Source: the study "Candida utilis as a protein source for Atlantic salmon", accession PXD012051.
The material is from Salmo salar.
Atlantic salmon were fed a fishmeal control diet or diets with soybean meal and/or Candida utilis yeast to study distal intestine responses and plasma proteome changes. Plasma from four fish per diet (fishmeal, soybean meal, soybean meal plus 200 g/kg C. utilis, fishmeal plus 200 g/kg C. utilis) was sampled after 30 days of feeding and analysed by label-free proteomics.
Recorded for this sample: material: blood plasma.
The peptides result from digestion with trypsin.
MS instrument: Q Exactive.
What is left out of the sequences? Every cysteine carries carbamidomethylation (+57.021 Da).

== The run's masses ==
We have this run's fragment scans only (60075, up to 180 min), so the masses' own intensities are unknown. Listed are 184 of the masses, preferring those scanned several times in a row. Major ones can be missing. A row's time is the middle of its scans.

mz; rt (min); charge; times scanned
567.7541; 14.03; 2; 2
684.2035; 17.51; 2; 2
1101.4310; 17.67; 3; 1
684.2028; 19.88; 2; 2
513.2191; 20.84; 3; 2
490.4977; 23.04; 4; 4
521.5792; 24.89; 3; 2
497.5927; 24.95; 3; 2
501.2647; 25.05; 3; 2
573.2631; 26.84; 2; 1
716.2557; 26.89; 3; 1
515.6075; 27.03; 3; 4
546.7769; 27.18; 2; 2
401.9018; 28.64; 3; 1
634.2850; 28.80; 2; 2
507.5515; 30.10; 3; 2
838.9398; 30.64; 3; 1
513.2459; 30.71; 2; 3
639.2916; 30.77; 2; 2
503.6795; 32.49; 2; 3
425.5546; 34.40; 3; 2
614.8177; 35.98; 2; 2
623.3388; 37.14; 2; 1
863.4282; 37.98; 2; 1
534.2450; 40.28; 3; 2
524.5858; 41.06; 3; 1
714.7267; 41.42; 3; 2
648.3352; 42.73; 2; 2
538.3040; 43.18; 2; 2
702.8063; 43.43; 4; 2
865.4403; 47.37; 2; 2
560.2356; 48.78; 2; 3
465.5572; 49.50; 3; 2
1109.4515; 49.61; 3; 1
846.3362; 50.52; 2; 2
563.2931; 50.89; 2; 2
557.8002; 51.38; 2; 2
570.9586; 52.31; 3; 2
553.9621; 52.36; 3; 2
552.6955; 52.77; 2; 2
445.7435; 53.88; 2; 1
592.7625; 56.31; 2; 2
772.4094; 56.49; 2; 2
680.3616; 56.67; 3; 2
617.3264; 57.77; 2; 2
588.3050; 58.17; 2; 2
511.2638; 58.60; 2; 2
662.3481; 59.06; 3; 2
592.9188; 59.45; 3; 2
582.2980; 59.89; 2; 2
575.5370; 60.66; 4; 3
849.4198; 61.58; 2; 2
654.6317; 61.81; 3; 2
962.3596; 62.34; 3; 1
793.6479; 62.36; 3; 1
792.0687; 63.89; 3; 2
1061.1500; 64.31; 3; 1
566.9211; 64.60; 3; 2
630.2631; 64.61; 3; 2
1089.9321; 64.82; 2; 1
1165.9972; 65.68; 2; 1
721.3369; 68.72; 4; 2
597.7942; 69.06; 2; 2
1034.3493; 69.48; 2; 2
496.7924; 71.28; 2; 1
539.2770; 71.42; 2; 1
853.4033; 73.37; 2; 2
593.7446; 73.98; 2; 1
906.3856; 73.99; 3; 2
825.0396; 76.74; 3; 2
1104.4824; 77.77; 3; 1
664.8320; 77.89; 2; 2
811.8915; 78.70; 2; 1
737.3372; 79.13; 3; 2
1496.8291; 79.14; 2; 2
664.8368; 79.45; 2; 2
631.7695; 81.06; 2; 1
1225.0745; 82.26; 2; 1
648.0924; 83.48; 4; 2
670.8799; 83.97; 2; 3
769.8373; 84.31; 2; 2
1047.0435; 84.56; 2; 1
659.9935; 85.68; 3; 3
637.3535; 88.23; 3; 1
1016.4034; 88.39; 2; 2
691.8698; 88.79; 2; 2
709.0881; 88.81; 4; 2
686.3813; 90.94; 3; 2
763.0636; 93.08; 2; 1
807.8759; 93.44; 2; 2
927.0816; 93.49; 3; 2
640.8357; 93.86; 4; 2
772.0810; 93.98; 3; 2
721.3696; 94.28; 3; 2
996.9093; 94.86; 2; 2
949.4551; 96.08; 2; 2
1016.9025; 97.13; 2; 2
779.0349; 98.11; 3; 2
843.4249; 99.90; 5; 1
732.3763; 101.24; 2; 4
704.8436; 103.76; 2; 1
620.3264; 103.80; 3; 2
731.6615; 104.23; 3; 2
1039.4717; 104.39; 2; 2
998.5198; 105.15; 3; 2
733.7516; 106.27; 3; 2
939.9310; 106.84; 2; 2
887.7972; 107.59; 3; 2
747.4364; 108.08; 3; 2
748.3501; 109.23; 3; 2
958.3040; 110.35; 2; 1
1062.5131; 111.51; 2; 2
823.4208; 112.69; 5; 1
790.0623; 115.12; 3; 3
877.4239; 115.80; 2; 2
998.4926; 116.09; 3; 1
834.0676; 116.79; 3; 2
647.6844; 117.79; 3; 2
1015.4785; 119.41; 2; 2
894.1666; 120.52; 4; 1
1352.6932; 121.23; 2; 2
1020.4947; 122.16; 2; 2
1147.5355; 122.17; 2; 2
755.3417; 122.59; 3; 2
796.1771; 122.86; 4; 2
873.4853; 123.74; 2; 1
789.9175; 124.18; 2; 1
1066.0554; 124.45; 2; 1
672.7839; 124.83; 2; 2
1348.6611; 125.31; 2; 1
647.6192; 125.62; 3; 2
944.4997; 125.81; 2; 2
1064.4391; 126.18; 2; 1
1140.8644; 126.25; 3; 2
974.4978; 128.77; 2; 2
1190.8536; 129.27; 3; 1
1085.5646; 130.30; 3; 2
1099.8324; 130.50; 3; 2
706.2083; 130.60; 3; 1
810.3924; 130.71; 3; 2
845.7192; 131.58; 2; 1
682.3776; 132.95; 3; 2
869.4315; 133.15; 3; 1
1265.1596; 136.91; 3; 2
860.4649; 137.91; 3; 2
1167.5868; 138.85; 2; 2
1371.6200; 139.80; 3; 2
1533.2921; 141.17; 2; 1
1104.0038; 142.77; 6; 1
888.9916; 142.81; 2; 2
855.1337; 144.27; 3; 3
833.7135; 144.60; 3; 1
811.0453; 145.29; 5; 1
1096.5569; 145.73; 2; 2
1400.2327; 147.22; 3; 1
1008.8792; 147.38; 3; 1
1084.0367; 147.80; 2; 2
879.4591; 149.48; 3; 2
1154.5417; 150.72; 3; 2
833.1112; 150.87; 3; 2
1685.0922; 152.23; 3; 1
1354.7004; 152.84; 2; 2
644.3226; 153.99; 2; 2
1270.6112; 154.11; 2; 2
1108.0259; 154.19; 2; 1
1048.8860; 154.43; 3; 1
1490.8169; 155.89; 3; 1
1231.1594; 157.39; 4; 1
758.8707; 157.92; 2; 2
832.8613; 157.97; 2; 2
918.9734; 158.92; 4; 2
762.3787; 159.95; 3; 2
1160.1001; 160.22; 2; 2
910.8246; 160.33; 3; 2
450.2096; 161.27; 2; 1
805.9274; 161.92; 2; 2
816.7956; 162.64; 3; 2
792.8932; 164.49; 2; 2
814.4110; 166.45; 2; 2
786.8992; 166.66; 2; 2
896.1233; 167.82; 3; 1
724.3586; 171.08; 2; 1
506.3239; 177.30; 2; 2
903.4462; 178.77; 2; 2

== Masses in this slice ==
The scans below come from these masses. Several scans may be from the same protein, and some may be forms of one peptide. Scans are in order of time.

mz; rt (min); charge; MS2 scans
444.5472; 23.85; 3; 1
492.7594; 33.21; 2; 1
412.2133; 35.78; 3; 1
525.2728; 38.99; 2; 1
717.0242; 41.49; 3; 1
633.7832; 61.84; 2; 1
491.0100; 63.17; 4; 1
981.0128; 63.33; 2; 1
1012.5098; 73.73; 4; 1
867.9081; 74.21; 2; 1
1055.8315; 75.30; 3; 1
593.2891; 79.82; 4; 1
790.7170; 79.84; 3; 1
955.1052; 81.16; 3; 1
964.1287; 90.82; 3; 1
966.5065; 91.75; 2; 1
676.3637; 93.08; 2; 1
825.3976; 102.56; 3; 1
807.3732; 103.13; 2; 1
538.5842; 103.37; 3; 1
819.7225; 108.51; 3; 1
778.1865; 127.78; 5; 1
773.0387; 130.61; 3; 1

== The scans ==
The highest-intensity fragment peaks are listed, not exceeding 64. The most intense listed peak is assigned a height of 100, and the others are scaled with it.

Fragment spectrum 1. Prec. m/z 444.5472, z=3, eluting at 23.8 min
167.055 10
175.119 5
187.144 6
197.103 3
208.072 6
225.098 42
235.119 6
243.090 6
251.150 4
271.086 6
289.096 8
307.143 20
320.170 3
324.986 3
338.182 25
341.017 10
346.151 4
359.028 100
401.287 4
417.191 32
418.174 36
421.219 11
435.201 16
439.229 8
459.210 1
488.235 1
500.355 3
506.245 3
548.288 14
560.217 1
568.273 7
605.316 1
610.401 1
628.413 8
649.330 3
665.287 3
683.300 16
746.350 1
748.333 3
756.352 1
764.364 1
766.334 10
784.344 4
Assignment: SHLTEDTIQCK
Certainty: 0.99
Competing matches: none
Ion assignments: 225.098 = b2+, 418.174 = y3-NH3+, 417.191 = y3-H2O+, 338.182 = b3+, 307.143 = y2+, 683.300 = b6+, 435.201 = y3+, 548.288 = y4+, 421.219 = b4-H2O+, 766.334 = b7-H2O+, 439.229 = b4+, 289.096 = int QC, 568.273 = b5+, 784.344 = b7+, 251.150 = int HL, 197.103 = a2+, 320.170 = b3-H2O+, 649.330 = y5+, 665.287 = b6-H2O+, 746.350 = y6-H2O+, 764.364 = y6+, 756.352 = a7+, 459.210 = int LTED

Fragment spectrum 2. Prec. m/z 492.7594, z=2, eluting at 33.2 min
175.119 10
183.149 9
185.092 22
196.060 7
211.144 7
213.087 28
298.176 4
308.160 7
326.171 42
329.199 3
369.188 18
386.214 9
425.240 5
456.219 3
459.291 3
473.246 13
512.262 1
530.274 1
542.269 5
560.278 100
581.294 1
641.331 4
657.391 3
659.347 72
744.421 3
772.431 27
Assignment: DPLVSSPNR
Certainty: 0.99
Competing matches: none
Ion assignments: 560.278 = y5+, 659.347 = y6+, 326.171 = b3+, 213.087 = b2+, 772.431 = y7+, 185.092 = a2+, 369.188 = y3-NH3+, 473.246 = y4+, 175.119 = y1+, 183.149 = int PL-CO, 386.214 = y3+, 308.160 = b3-H2O+, 211.144 = int PL, 542.269 = y5-H2O+, 425.240 = b4+, 641.331 = y6-H2O+, 298.176 = a3+, 456.219 = y4-NH3+, 581.294 = b6-H2O+

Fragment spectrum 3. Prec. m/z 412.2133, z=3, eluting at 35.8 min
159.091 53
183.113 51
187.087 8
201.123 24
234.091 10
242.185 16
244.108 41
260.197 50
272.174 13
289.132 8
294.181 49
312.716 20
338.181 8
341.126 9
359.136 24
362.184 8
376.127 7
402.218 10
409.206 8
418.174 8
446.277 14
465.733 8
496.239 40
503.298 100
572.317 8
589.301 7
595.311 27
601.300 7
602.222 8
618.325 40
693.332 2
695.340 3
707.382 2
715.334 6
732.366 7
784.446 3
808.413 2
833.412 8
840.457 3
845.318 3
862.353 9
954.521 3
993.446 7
Assignment: LKCTNN(+0.98)GWIK
Certainty: 0.99
Competing matches: none
Ion assignments: 503.298 = y4+, 159.091 = imm(W), 260.197 = y2+, 244.108 = int GW, 618.325 = y5+, 359.136 = int N(+0.98)GW, 242.185 = b2+, 446.277 = y3+, 402.218 = b3+, 289.132 = int KC, 833.412 = y7+, 993.446 = y8+, 601.300 = y5-NH3+, 732.366 = y6+, 376.127 = int CTN, 715.334 = y6-NH3+

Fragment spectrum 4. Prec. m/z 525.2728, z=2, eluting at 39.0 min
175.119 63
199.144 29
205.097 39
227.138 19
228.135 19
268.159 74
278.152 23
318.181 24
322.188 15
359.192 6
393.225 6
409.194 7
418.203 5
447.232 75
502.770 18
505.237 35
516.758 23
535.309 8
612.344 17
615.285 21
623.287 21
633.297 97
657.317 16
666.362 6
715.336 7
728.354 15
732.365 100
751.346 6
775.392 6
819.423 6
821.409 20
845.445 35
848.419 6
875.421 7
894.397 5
Assignment: GFIVQSNER
Certainty: 0.99
Competing matches: none
Ion assignments: 732.365 = y6+, 633.297 = y5+, 175.119 = y1+, 205.097 = b2+, 505.237 = y4+, 845.445 = y7+, 318.181 = b3+, 516.758 = p-NH3++, 615.285 = y5-H2O+, 228.135 = int VQ, 875.421 = b8+, 715.336 = y6-NH3+, 418.203 = y3+

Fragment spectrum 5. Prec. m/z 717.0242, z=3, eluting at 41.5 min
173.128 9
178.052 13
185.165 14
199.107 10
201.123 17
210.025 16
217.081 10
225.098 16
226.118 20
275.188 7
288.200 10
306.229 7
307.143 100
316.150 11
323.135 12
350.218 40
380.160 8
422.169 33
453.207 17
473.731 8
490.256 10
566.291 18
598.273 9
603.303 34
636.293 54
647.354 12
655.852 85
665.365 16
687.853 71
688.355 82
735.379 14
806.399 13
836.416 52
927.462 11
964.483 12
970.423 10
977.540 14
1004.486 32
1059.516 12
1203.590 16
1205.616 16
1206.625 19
Assignment: VLHSEVYN(+0.98)NKQTVTIDCK
Certainty: 0.65
Competing matches: VLHSEVYNN(+0.98)KQTVTIDCK (prob. 0.20)
Ion assignments under the best match: 307.143 = y2+, 636.293 = y5+, 836.416 = y7+, 350.218 = b3+, 422.169 = y3+, 1206.625 = y10+, 566.291 = b5+, 453.207 = int HSEV, 665.365 = b6+, 185.165 = a2+, 735.379 = y6+, 647.354 = b6-H2O+, 964.483 = y8+, 316.150 = int SEV, 473.731 = y8-H2O++

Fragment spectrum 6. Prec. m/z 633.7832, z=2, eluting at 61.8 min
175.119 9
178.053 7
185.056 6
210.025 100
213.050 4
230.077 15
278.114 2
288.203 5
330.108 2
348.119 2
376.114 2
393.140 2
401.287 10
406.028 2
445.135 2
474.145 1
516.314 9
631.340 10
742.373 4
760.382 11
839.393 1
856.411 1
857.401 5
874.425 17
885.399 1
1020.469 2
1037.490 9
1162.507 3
Assignment: DNYNEDDILR
Certainty: 0.99
Competing matches: none
Ion assignments: 874.425 = y7+, 230.077 = b2+, 760.382 = y6+, 631.340 = y5+, 401.287 = y3+, 516.314 = y4+, 175.119 = y1+, 1037.490 = y8+, 288.203 = y2+, 857.401 = y7-NH3+, 213.050 = b2-NH3+, 742.373 = y6-H2O+, 278.114 = int NY, 376.114 = b3-NH3+, 1020.469 = y8-NH3+, 393.140 = b3+, 474.145 = int NEDD, 856.411 = y7-H2O+

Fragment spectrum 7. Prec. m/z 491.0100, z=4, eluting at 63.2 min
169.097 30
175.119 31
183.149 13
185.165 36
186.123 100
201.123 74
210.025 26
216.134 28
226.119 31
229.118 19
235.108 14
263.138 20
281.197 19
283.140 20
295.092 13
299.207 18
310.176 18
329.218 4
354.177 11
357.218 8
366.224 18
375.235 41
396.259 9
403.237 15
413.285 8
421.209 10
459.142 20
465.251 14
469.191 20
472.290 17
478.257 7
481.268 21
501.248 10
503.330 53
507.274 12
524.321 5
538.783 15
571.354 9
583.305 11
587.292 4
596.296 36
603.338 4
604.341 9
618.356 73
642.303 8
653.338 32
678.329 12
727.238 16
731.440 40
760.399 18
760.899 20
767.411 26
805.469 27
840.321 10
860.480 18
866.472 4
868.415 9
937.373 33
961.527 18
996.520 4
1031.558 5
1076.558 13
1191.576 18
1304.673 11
Assignment: NVDISKLDDTEIDKTVR
Certainty: 0.99
Competing matches: none
Ion assignments: 186.123 = a2+, 201.123 = int IS, 618.356 = y5+, 503.330 = y4+, 375.235 = y3+, 731.440 = y6+, 596.296 = y10++, 175.119 = y1+, 216.134 = int SK, 481.268 = y8++, 760.899 = y13++ 13C, 229.118 = int DI, 760.399 = y13++, 961.527 = y8+, 860.480 = y7+, 1191.576 = y10+, 366.224 = y6++, 538.783 = y9++, 1076.558 = y9+, 507.274 = y13+++, 583.305 = y15+++, 1304.673 = y11+, 478.257 = y12+++, 587.292 = y10-H2O++, 329.218 = int ISK

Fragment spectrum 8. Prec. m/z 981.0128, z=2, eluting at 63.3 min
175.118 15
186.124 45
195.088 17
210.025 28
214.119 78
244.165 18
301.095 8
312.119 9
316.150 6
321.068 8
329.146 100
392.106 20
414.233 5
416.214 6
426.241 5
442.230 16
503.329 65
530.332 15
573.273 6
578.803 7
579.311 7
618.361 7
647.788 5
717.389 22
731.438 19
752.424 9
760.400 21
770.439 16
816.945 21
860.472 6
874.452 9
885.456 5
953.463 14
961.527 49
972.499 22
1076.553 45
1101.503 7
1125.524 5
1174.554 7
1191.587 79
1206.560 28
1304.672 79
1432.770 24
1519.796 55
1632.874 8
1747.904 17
The same neutral mass as scan 7, at another charge and at about the same time. Recurring here: that scan's y5+, y6+, y7+, y8+, y9+, y10+, y11+ and y13++.
Assignment: NVDISKLDDTEIDKTVR
Certainty: 0.99
Competing matches: none
Ion assignments: 329.146 = b3+, 1191.587 = y10+, 1304.672 = y11+, 214.119 = b2+, 503.329 = y4+, 1519.796 = y13+, 961.527 = y8+, 1076.553 = y9+, 186.124 = a2+, 1432.770 = y12+, 972.499 = p-NH3++, 760.400 = y13++, 816.945 = y14++, 731.438 = y6+, 1747.904 = y15+, 770.439 = b7+, 442.230 = b4+, 175.118 = y1+, 752.424 = b7-H2O+, 312.119 = b3-NH3+, 874.452 = y15++, 1632.874 = y14+, 618.361 = y5+, 1174.554 = y10-NH3+, 860.472 = y7+, 316.150 = int DIS, 414.233 = a4+, 885.456 = b8+

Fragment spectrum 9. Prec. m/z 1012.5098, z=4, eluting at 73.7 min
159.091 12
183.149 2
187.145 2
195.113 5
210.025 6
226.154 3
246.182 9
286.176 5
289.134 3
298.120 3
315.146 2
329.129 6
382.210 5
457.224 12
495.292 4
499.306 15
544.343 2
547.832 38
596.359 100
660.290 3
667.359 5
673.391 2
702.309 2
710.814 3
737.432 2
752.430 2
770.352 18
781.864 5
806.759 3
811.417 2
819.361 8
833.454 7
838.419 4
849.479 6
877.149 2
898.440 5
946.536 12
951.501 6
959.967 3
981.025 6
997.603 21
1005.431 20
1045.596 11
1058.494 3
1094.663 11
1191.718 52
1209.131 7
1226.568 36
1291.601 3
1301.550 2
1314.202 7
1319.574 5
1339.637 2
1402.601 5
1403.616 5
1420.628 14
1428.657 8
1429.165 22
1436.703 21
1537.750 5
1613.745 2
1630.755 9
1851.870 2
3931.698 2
Assignment: KTVTCNDGEWQTPLPACKPQGVICDPPPKVENAIVK
Certainty: 0.90
Competing matches: none
Ion assignments: 596.359 = y11++, 1191.718 = y11+, 547.832 = y10++, 1429.165 = b25++ 13C, 997.603 = y9+, 1005.431 = b9+, 499.306 = y9++, 1420.628 = b12+, 457.224 = int PACK, 159.091 = imm(W), 1094.663 = y10+, 1630.755 = b14+, 246.182 = y2+, 819.361 = b7+, 1428.657 = b25++, 1314.202 = y24++, 1209.131 = y22++, 329.129 = int PAC, 981.025 = y18++, 382.210 = int PQGV, 667.359 = int PLPACK, 1403.616 = b12-H2O+ 13C, 195.113 = int PP, 1319.574 = b11+, 1402.601 = b12-H2O+, 495.292 = int PQGVI, 226.154 = int KP, 710.814 = b12++, 289.134 = int CK, 660.290 = b11++, 1613.745 = b14-NH3+, 673.391 = y6+, 544.343 = y5+, 702.309 = b12-NH3++, 315.146 = int WQ, 1301.550 = b11-H2O+

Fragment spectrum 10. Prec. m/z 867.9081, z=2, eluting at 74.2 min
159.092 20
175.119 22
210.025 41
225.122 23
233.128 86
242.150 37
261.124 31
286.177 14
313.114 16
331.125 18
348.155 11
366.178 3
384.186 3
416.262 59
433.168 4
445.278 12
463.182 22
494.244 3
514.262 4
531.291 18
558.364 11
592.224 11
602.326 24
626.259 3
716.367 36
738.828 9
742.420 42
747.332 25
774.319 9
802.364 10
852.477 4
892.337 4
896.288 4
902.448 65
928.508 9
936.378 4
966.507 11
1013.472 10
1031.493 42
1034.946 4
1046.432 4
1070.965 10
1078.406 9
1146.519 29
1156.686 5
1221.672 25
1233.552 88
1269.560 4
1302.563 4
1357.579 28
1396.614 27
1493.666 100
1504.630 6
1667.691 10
Assignment: LQPYSDEWNADIQR
Certainty: 0.99
Competing matches: none
Ion assignments: 1493.666 = y12+, 1233.552 = y10+, 233.128 = int PY-CO, 902.448 = y7+, 416.262 = y3+, 1031.493 = y8+, 242.150 = b2+, 716.367 = y6+, 261.124 = int PY, 1146.519 = y9+, 1396.614 = y11+, 747.332 = y12++, 602.326 = y5+, 225.122 = b2-NH3+, 463.182 = int PYSD, 175.119 = y1+, 159.092 = imm(W), 531.291 = y4+, 348.155 = int PYS, 592.224 = int PYSDE, 1013.472 = y8-H2O+, 802.364 = y13-H2O++, 738.828 = y12-NH3++, 514.262 = y4-NH3+

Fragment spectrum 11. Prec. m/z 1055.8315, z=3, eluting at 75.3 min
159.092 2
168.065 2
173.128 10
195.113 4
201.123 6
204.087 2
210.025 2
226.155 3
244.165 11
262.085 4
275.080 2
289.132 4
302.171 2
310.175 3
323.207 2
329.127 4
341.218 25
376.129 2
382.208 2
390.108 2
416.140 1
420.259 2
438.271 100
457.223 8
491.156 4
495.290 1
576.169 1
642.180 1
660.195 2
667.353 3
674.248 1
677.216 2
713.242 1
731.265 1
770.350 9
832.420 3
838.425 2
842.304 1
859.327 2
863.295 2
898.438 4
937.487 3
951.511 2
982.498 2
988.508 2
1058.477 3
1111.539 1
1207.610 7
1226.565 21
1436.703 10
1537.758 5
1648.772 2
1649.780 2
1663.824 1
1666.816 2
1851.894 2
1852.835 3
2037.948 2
Assignment: TVTCNDGEWQTPLPACKPQGVICDPPPK
Certainty: 0.90
Competing matches: none
Ion assignments: 438.271 = y4+, 341.218 = y3+, 244.165 = y2+, 173.128 = a2+, 457.223 = int PACK, 1207.610 = y11+, 201.123 = b2+, 329.127 = int PAC, 491.156 = int TCND, 289.132 = int CK, 195.113 = int PP, 262.085 = int TC, 937.487 = y17++, 226.155 = y2-H2O+, 832.420 = y15++, 420.259 = y4-H2O+, 859.327 = b8-H2O+, 323.207 = y3-H2O+, 390.108 = int CND, 382.208 = int PQGV, 376.129 = int TCN, 302.171 = b3+, 982.498 = y9+, 159.092 = imm(W), 275.080 = int CN, 674.248 = b6-NH3+, 416.140 = int NDGE, 495.290 = int PQGVI, 731.265 = b7-NH3+, 1663.824 = y15+

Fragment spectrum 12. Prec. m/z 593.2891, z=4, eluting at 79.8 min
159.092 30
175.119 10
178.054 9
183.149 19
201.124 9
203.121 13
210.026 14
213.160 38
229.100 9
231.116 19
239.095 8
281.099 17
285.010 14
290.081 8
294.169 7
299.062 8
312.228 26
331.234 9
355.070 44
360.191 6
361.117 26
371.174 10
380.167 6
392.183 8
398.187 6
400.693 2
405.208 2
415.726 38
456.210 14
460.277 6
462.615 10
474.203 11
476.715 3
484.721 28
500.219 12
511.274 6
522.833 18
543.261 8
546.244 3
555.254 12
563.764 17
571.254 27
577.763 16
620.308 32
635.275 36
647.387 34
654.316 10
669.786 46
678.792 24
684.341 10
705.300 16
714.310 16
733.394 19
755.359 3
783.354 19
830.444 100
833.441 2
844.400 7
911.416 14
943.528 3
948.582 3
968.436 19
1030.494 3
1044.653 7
Assignment: HRTCVEQGWDSALPICEALK
Certainty: 0.99
Competing matches: none
Ion assignments: 830.444 = y7+, 669.786 = b11-H2O++, 415.726 = y7++, 635.275 = b10++, 620.308 = y5+, 159.092 = imm(W), 484.721 = b8++, 571.254 = int PICEA, 361.117 = int CEA, 678.792 = b11++, 968.436 = b8+, 733.394 = y6+, 783.354 = b6+, 577.763 = b9++, 714.310 = b12++, 705.300 = b12-H2O++, 911.416 = b7+, 456.210 = b7++, 500.219 = int PICE, 474.203 = int ICEA, 684.341 = int PICEAL, 654.316 = b5+, 371.174 = int PIC, 331.234 = y3+, 290.081 = int CE, 392.183 = b6++, 294.169 = b2+, 460.277 = y4+, 755.359 = a6+, 943.528 = y8+

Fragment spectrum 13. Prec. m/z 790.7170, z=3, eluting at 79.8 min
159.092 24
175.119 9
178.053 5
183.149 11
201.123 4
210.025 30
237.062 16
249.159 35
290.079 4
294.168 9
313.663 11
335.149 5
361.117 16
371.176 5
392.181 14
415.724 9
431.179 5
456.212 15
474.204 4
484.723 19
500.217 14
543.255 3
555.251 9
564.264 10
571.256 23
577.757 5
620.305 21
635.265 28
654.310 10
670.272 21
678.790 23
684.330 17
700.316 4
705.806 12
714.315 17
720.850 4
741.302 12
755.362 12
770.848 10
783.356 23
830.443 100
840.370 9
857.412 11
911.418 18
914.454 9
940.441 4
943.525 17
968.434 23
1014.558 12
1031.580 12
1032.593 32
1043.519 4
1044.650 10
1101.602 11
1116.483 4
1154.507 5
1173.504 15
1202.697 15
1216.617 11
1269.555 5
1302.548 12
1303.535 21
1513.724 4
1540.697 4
Same neutral mass as scan 12, at another charge and at about the same time. Shared peaks include that scan's b9++, b10++, b11++, b12++, y5+, y7+, y7++ and y8+.
Assignment: HRTCVEQGWDSALPICEALK
Certainty: 0.99
Competing matches: none
Ion assignments: 830.443 = y7+, 635.265 = b10++, 159.092 = imm(W), 968.434 = b8+, 678.790 = b11++, 571.256 = int PICEA, 783.356 = b6+, 620.305 = y5+, 670.272 = b11-NH3++, 484.723 = b8++, 911.418 = b7+, 714.315 = b12++, 943.525 = y8+, 361.117 = int CEA, 456.212 = b7++, 392.181 = b6++, 500.217 = int PICE, 705.806 = b12-NH3++, 1014.558 = y9+, 755.362 = a6+, 1101.602 = y10+, 1216.617 = y11+, 654.310 = b5+, 770.848 = b13++, 294.168 = b2+, 555.251 = b4+, 415.724 = y7++, 371.176 = int PIC, 1269.555 = b10+, 577.757 = b9++, 1154.507 = b9+, 940.441 = a8+, 1540.697 = b13+, 290.079 = int CE, 474.204 = int ICEA

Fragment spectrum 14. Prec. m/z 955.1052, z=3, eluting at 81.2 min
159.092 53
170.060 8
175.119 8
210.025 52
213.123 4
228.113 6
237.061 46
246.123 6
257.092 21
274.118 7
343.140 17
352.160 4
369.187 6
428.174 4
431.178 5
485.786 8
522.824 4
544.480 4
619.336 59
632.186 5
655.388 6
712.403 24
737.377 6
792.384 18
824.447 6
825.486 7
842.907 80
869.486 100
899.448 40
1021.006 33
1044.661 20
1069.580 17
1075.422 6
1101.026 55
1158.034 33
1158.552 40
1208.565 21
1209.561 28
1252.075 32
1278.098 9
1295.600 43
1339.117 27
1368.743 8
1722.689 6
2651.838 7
Assignment: WSSSTDCELITCGEPRDPLVSSPNR
Certainty: 0.90
Competing matches: none
Ion assignments: 869.486 = y8+, 842.907 = y15++, 619.336 = y11++, 159.092 = imm(W), 1295.600 = y23++, 899.448 = y16++, 1158.034 = y20++, 1252.075 = y22++, 1339.117 = y24++, 1208.565 = y21++, 792.384 = y14++, 343.140 = b3-H2O+, 175.119 = y1+, 274.118 = b2+, 369.187 = y3-NH3+, 246.123 = a2+

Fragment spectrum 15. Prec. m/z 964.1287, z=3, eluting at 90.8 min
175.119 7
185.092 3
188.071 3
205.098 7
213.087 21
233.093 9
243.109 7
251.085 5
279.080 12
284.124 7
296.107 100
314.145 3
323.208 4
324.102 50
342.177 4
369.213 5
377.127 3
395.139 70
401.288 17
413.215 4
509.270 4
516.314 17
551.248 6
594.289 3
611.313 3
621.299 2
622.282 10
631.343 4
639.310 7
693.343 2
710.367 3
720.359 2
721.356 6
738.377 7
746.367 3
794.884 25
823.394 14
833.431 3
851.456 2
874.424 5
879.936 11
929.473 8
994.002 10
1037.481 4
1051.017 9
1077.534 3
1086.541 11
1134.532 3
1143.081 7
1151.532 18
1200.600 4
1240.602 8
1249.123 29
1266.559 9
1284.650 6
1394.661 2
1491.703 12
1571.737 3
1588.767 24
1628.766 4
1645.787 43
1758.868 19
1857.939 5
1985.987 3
Relative to scan 6, the neutral mass is about 1623.81 Da heavier. Recurring here: that scan's y1+, y3+, y4+, y5+, y7+ and y8+.
Assignment: CYAPDIANGAVIGPPKDNYNEDDILR
Certainty: 0.99
Competing matches: none
Ion assignments: 296.107 = a2+, 395.139 = b3+, 324.102 = b2+, 1645.787 = y14+, 794.884 = y13++, 1588.767 = y13+, 213.087 = int PD, 1758.868 = y15+, 1151.532 = y9+, 516.314 = y4+, 401.288 = y3+, 823.394 = y14++, 1491.703 = y12+, 879.936 = y15++, 1266.559 = y10+, 929.473 = y16++, 284.124 = int APD, 243.109 = int ANG, 175.119 = y1+, 1857.939 = y16+, 874.424 = y7+, 1037.481 = y8+, 342.177 = int NGAV, 631.343 = y5+, 323.208 = int PPK, 1628.766 = y14-NH3+, 746.367 = y12++, 314.145 = int ANGA, 185.092 = int PD-CO, 1985.987 = y18+, 377.127 = b3-H2O+, 1077.534 = y20-NH3++, 1571.737 = y13-NH3+, 1394.661 = y11+

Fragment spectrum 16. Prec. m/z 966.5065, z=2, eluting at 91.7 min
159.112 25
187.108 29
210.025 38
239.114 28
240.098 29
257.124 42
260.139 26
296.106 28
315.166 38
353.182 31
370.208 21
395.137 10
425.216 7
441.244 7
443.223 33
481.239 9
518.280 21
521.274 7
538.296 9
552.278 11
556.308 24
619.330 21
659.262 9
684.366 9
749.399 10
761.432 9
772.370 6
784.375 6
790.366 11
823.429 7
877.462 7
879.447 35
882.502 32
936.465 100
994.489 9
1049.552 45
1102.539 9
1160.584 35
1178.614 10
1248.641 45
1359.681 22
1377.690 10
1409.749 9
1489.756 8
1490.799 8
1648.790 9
Assignment: SVQQLQAQLGPYTEELK
Certainty: 0.99
Competing matches: none
Ion assignments: 936.465 = y8+, 1248.641 = y11+, 1049.552 = y9+, 257.124 = int QQ, 315.166 = b3+, 1160.584 = y10-NH3+, 879.447 = y7+, 443.223 = b4+, 187.108 = b2+, 159.112 = a2+, 556.308 = b5+, 1359.681 = y12-NH3+, 619.330 = y5+, 518.280 = y4+, 370.208 = int QQL, 538.296 = b5-H2O+, 684.366 = b6+, 425.216 = b4-H2O+, 441.244 = int QLQA

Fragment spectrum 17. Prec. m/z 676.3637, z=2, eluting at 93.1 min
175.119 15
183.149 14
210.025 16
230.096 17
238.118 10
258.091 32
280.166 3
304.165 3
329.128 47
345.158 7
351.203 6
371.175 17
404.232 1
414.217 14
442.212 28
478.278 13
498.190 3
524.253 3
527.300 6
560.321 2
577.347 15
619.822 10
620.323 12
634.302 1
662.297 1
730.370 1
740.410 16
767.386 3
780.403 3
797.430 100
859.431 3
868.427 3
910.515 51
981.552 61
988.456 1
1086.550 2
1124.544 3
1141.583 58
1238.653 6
Assignment: LPCAIGYVGFVR
Certainty: 0.99
Competing matches: none
Ion assignments: 797.430 = y7+, 981.552 = y9+, 1141.583 = y10+, 910.515 = y8+, 329.128 = int PCA, 258.091 = int PC, 442.212 = b4+, 371.175 = b3+, 230.096 = int PC-CO, 740.410 = y6+, 175.119 = y1+, 577.347 = y5+, 183.149 = a2+, 414.217 = a4+, 478.278 = y4+, 620.323 = y11++ 13C, 619.822 = y11++, 345.158 = int CAI, 304.165 = int VGF, 780.403 = y7-NH3+, 560.321 = y5-NH3+, 662.297 = int PCAIGY, 404.232 = y3-NH3+

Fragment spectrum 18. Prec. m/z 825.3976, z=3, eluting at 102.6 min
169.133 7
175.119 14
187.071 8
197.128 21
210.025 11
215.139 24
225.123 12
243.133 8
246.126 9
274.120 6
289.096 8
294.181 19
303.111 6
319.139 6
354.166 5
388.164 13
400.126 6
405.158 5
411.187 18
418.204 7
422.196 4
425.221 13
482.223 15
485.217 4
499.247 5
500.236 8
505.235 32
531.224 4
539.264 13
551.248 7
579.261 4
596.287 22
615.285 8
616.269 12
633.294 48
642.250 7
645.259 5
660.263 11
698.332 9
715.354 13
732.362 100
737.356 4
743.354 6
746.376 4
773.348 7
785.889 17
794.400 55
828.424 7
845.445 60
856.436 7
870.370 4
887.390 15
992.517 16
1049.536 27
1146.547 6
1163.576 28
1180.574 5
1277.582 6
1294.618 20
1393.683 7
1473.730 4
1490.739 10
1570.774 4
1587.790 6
Relative to scan 4, this peptide measures about 1424.64 Da heavier. Shared peaks include scan 4's y1+, y3+, y4+, y5+, y6+ and y7+.
Assignment: EIEGACINPPVMNGFIVQSNER
Certainty: 0.99
Competing matches: none
Ion assignments: 732.362 = y6+, 845.445 = y7+, 794.400 = y14++, 633.294 = y5+, 505.235 = y4+, 1163.576 = y10+, 1049.536 = y9+, 215.139 = a2+, 596.287 = int PPVMNG, 197.128 = int PV, 1294.618 = y11+, 294.181 = int PPV, 411.187 = b4-H2O+, 785.889 = y14-NH3++, 992.517 = y8+, 482.223 = b5-H2O+, 887.390 = b8+, 175.119 = y1+, 425.221 = int PPVM, 388.164 = int CIN, 539.264 = int PPVMN, 616.269 = y5-NH3+, 225.123 = b2-H2O+, 660.263 = b6+, 1490.739 = y13+, 246.126 = int CI-CO, 289.096 = int GAC, 187.071 = int EG, 243.133 = b2+, 615.285 = y5-H2O+, 500.236 = b5+, 418.204 = y3+, 169.133 = int PV-CO, 642.250 = b6-H2O+, 828.424 = y7-NH3+, 1393.683 = y12+, 773.348 = b7+, 1146.547 = y10-NH3+, 274.120 = int CI, 319.139 = int NGF, 303.111 = int MNG, 1587.790 = y14+, 1277.582 = y11-NH3+, 354.166 = b3-H2O+, 1180.574 = b11+, 1570.774 = y14-NH3+, 737.356 = y13-NH3++, 485.217 = int CINP, 870.370 = b8-NH3+

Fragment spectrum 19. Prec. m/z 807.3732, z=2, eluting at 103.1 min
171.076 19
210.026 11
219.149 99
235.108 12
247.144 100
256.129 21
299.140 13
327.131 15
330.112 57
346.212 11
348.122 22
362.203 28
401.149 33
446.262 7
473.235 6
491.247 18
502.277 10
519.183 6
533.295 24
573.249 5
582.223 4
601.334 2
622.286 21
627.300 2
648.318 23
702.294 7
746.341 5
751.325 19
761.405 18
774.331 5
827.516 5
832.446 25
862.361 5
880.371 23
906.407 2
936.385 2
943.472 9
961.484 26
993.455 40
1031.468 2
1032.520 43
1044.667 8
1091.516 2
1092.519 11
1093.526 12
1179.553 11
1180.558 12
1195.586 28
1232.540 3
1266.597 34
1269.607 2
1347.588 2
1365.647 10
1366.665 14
Assignment: DMTAYAEALDSDALK
Certainty: 0.99
Competing matches: none
Ion assignments: 330.112 = b3-H2O+, 1032.520 = y10+, 401.149 = b4-H2O+, 1195.586 = y11+, 961.484 = y9+, 832.446 = y8+, 533.295 = y5+, 648.318 = y6+, 348.122 = b3+, 761.405 = y7+, 943.472 = y9-H2O+, 446.262 = y4+, 582.223 = b5+
Looks chimeric with: VFVSSVIEEMESQK, 2+, precursor 806.40. Ions: 247.144 = b2+, 346.212 = b3+, 362.203 = y3+, 491.247 = y4+, 622.286 = y5+, 751.325 = y6+, 880.371 = y7+, 993.455 = y8+, 1092.519 = y9+, 1179.553 = y10+

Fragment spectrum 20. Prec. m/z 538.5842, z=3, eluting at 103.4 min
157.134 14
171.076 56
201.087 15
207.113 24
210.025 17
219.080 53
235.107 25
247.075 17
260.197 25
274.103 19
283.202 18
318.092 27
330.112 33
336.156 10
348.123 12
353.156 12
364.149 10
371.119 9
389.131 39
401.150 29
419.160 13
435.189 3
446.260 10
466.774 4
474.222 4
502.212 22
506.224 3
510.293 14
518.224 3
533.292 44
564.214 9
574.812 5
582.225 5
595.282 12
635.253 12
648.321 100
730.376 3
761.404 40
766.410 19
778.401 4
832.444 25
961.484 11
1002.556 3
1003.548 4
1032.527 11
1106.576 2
The same neutral mass as scan 19, in a different charge state and at about the same time. The peaks in common include that scan's b5+, y4+, y5+, y6+, y7+, y8+, y9+ and y10+.
Assignment: DMTAYAEALDSDALK
Certainty: 0.99
Competing matches: none
Ion assignments: 648.321 = y6+, 219.080 = a2+, 533.292 = y5+, 761.404 = y7+, 389.131 = int DSDA, 330.112 = b3-H2O+, 401.150 = b4-H2O+, 318.092 = int DSD, 260.197 = y2+, 832.444 = y8+, 235.107 = int AY, 207.113 = int AY-CO, 274.103 = int SDA, 247.075 = b2+, 201.087 = int AE, 419.160 = b4+, 635.253 = b6-H2O+, 348.123 = b3+, 1032.527 = y10+, 961.484 = y9+, 364.149 = int YAE, 336.156 = int TAY, 446.260 = y4+, 564.214 = b5-H2O+, 582.225 = b5+, 435.189 = int AYAE

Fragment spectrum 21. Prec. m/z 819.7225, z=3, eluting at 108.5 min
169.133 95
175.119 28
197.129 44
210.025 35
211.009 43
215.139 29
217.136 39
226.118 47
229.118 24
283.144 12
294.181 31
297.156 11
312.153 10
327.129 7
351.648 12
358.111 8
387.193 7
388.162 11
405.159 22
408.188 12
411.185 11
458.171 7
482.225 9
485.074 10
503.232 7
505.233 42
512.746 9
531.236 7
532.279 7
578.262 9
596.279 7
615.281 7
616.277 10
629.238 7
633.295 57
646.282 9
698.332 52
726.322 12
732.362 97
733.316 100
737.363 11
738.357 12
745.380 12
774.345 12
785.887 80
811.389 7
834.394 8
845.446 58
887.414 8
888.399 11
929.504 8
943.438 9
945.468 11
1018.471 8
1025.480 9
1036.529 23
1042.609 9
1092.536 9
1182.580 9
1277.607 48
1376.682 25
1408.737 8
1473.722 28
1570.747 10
Assignment: EIEGACINPPVMN(-17.03)GFIVQSNER
Certainty: 0.40
Competing matches: none
Ion assignments: 732.362 = y6+, 785.887 = y14++, 845.446 = y7+, 633.295 = y5+, 1277.607 = y11+, 505.233 = y4+, 294.181 = int PPV, 215.139 = a2+, 175.119 = y1+, 1473.722 = y13+, 1376.682 = y12+, 411.185 = b4-H2O+, 388.162 = int CIN, 737.363 = y13++, 616.277 = y5-NH3+, 1570.747 = y14+, 482.225 = b5-H2O+, 834.394 = y15-NH3++, 615.281 = y5-H2O+

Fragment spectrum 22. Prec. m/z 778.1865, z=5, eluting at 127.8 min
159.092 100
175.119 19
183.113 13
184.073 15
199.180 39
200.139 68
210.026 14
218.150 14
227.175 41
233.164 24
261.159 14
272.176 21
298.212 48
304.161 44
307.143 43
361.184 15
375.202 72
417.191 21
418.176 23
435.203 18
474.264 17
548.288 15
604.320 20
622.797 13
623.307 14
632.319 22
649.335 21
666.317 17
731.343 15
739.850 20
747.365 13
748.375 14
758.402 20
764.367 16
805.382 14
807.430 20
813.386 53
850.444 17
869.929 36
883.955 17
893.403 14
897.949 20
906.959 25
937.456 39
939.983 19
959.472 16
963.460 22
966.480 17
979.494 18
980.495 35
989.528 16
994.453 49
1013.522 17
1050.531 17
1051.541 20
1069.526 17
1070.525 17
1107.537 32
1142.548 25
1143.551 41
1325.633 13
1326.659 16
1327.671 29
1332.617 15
Assignment: NLFLPHERVTVTCTSGFWIFFSHLTEDTIQCK via the M+3 peak
Certainty: 0.99
Competing matches: none
Ion assignments: 159.092 = imm(W), 375.202 = b3+, 200.139 = a2+, 813.386 = y13++, 994.453 = y8+, 307.143 = y2+, 869.929 = y14++, 980.495 = b17++, 1107.537 = y9+, 906.959 = b16++, 233.164 = int LF-CO, 418.176 = y3-NH3+, 649.335 = y5+, 417.191 = y3-H2O+, 739.850 = y12++, 897.949 = b16-H2O++, 435.203 = y3+, 666.317 = y11++, 989.528 = b8-H2O+, 764.367 = y6+, 731.343 = y12-NH3++, 548.288 = y4+, 261.159 = int LF, 893.403 = y7+, 622.797 = y10++

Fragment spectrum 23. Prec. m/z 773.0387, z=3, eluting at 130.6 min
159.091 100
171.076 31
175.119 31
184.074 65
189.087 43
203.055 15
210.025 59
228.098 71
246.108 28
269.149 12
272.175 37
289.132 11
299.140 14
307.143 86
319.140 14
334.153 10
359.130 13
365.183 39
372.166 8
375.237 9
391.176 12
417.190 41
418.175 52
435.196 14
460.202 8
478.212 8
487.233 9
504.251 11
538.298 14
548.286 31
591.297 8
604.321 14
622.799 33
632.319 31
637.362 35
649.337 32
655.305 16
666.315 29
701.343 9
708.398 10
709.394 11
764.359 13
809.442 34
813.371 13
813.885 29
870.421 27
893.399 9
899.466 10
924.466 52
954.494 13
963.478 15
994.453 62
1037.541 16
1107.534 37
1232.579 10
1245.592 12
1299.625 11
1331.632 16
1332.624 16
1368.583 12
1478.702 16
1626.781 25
Against scan 1, the neutral mass is about 985.47 Da heavier. Shared peaks include scan 1's y2+, y3+, y4+, y5+ and y6+.
Assignment: TSGFWIFFSHLTEDTIQCK
Certainty: 0.99
Competing matches: none
Ion assignments: 159.091 = imm(W), 307.143 = y2+, 228.098 = b3-H2O+, 994.453 = y8+, 418.175 = y3-NH3+, 189.087 = b2+, 417.190 = y3-H2O+, 1107.534 = y9+, 622.799 = y10++, 649.337 = y5+, 171.076 = b2-H2O+, 548.286 = y4+, 666.315 = y11++, 246.108 = b3+, 1332.624 = y11+ 13C, 1478.702 = y12+, 1331.632 = y11+, 435.196 = y3+, 764.359 = y6+, 391.176 = int GFW, 289.132 = y2-H2O+, 334.153 = int FW, 893.399 = y7+, 372.166 = int FSH

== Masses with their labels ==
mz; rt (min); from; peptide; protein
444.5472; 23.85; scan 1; SHLTEDTIQCK; Complement factor H (A0ABM3CBC1)
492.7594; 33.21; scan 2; DPLVSSPNR; Complement factor H (A0ABM3CBC1)
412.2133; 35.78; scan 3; LKCTNN(+0.98)GWIK; Complement factor H (A0ABM3CBC1)
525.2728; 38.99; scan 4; GFIVQSNER; Complement factor H (A0ABM3CBC1)
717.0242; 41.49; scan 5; VLHSEVYN(+0.98)NKQTVTIDCK (uncertain); Complement factor H (A0ABM3CBC1)
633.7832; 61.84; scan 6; DNYNEDDILR; Complement factor H (A0ABM3CBC1)
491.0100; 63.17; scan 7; NVDISKLDDTEIDKTVR; Complement factor H (A0ABM3CBC1)
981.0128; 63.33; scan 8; NVDISKLDDTEIDKTVR; Complement factor H (A0ABM3CBC1)
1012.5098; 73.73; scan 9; KTVTCNDGEWQTPLPACKPQGVICDPPPKVENAIVK; Complement factor H (A0ABM3CBC1)
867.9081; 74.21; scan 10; LQPYSDEWNADIQR; APOA4
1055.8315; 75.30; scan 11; TVTCNDGEWQTPLPACKPQGVICDPPPK; Complement factor H (A0ABM3CBC1)
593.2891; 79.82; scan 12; HRTCVEQGWDSALPICEALK; Complement factor H (A0ABM3CBC1)
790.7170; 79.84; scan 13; HRTCVEQGWDSALPICEALK; Complement factor H (A0ABM3CBC1)
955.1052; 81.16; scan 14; WSSSTDCELITCGEPRDPLVSSPNR; Complement factor H (A0ABM3CBC1)
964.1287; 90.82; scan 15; CYAPDIANGAVIGPPKDNYNEDDILR; Complement factor H (A0ABM3CBC1)
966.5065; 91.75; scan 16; SVQQLQAQLGPYTEELK; APOA4
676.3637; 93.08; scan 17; LPCAIGYVGFVR; Complement factor H (A0ABM3CBC1)
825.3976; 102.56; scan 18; EIEGACINPPVMNGFIVQSNER; Complement factor H (A0ABM3CBC1)
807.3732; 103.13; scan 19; DMTAYAEALDSDALK; APOA4
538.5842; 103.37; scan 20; DMTAYAEALDSDALK; APOA4
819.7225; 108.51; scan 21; EIEGACINPPVMN(-17.03)GFIVQSNER (only a guess); Complement factor H (A0ABM3CBC1), if the peptide is right
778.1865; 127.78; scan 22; NLFLPHERVTVTCTSGFWIFFSHLTEDTIQCK via the M+3 peak; Complement factor H (A0ABM3CBC1)
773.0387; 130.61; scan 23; TSGFWIFFSHLTEDTIQCK; Complement factor H (A0ABM3CBC1)

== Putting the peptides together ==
- Scans 1, 2, 3, 4, 5, 6, 7, 8, 9, 11, 12, 13, 14, 15, 17, 18, 22 and 23: 16 peptides of Complement factor H (LOC106595673, A0ABM3CBC1). These scans cover residues 38-76, 128-147, 209-234, 289-320, 325-349, 452-473, 532-549 and 557-592 of its 825 residues. Scan 21 may belong here too.
- Scans 10, 16, 19 and 20: 3 peptides of Apolipoprotein A-IV (APOA4, B5XCQ3). These scans cover residues 118-131, 139-153 and 170-186 of its 255 residues.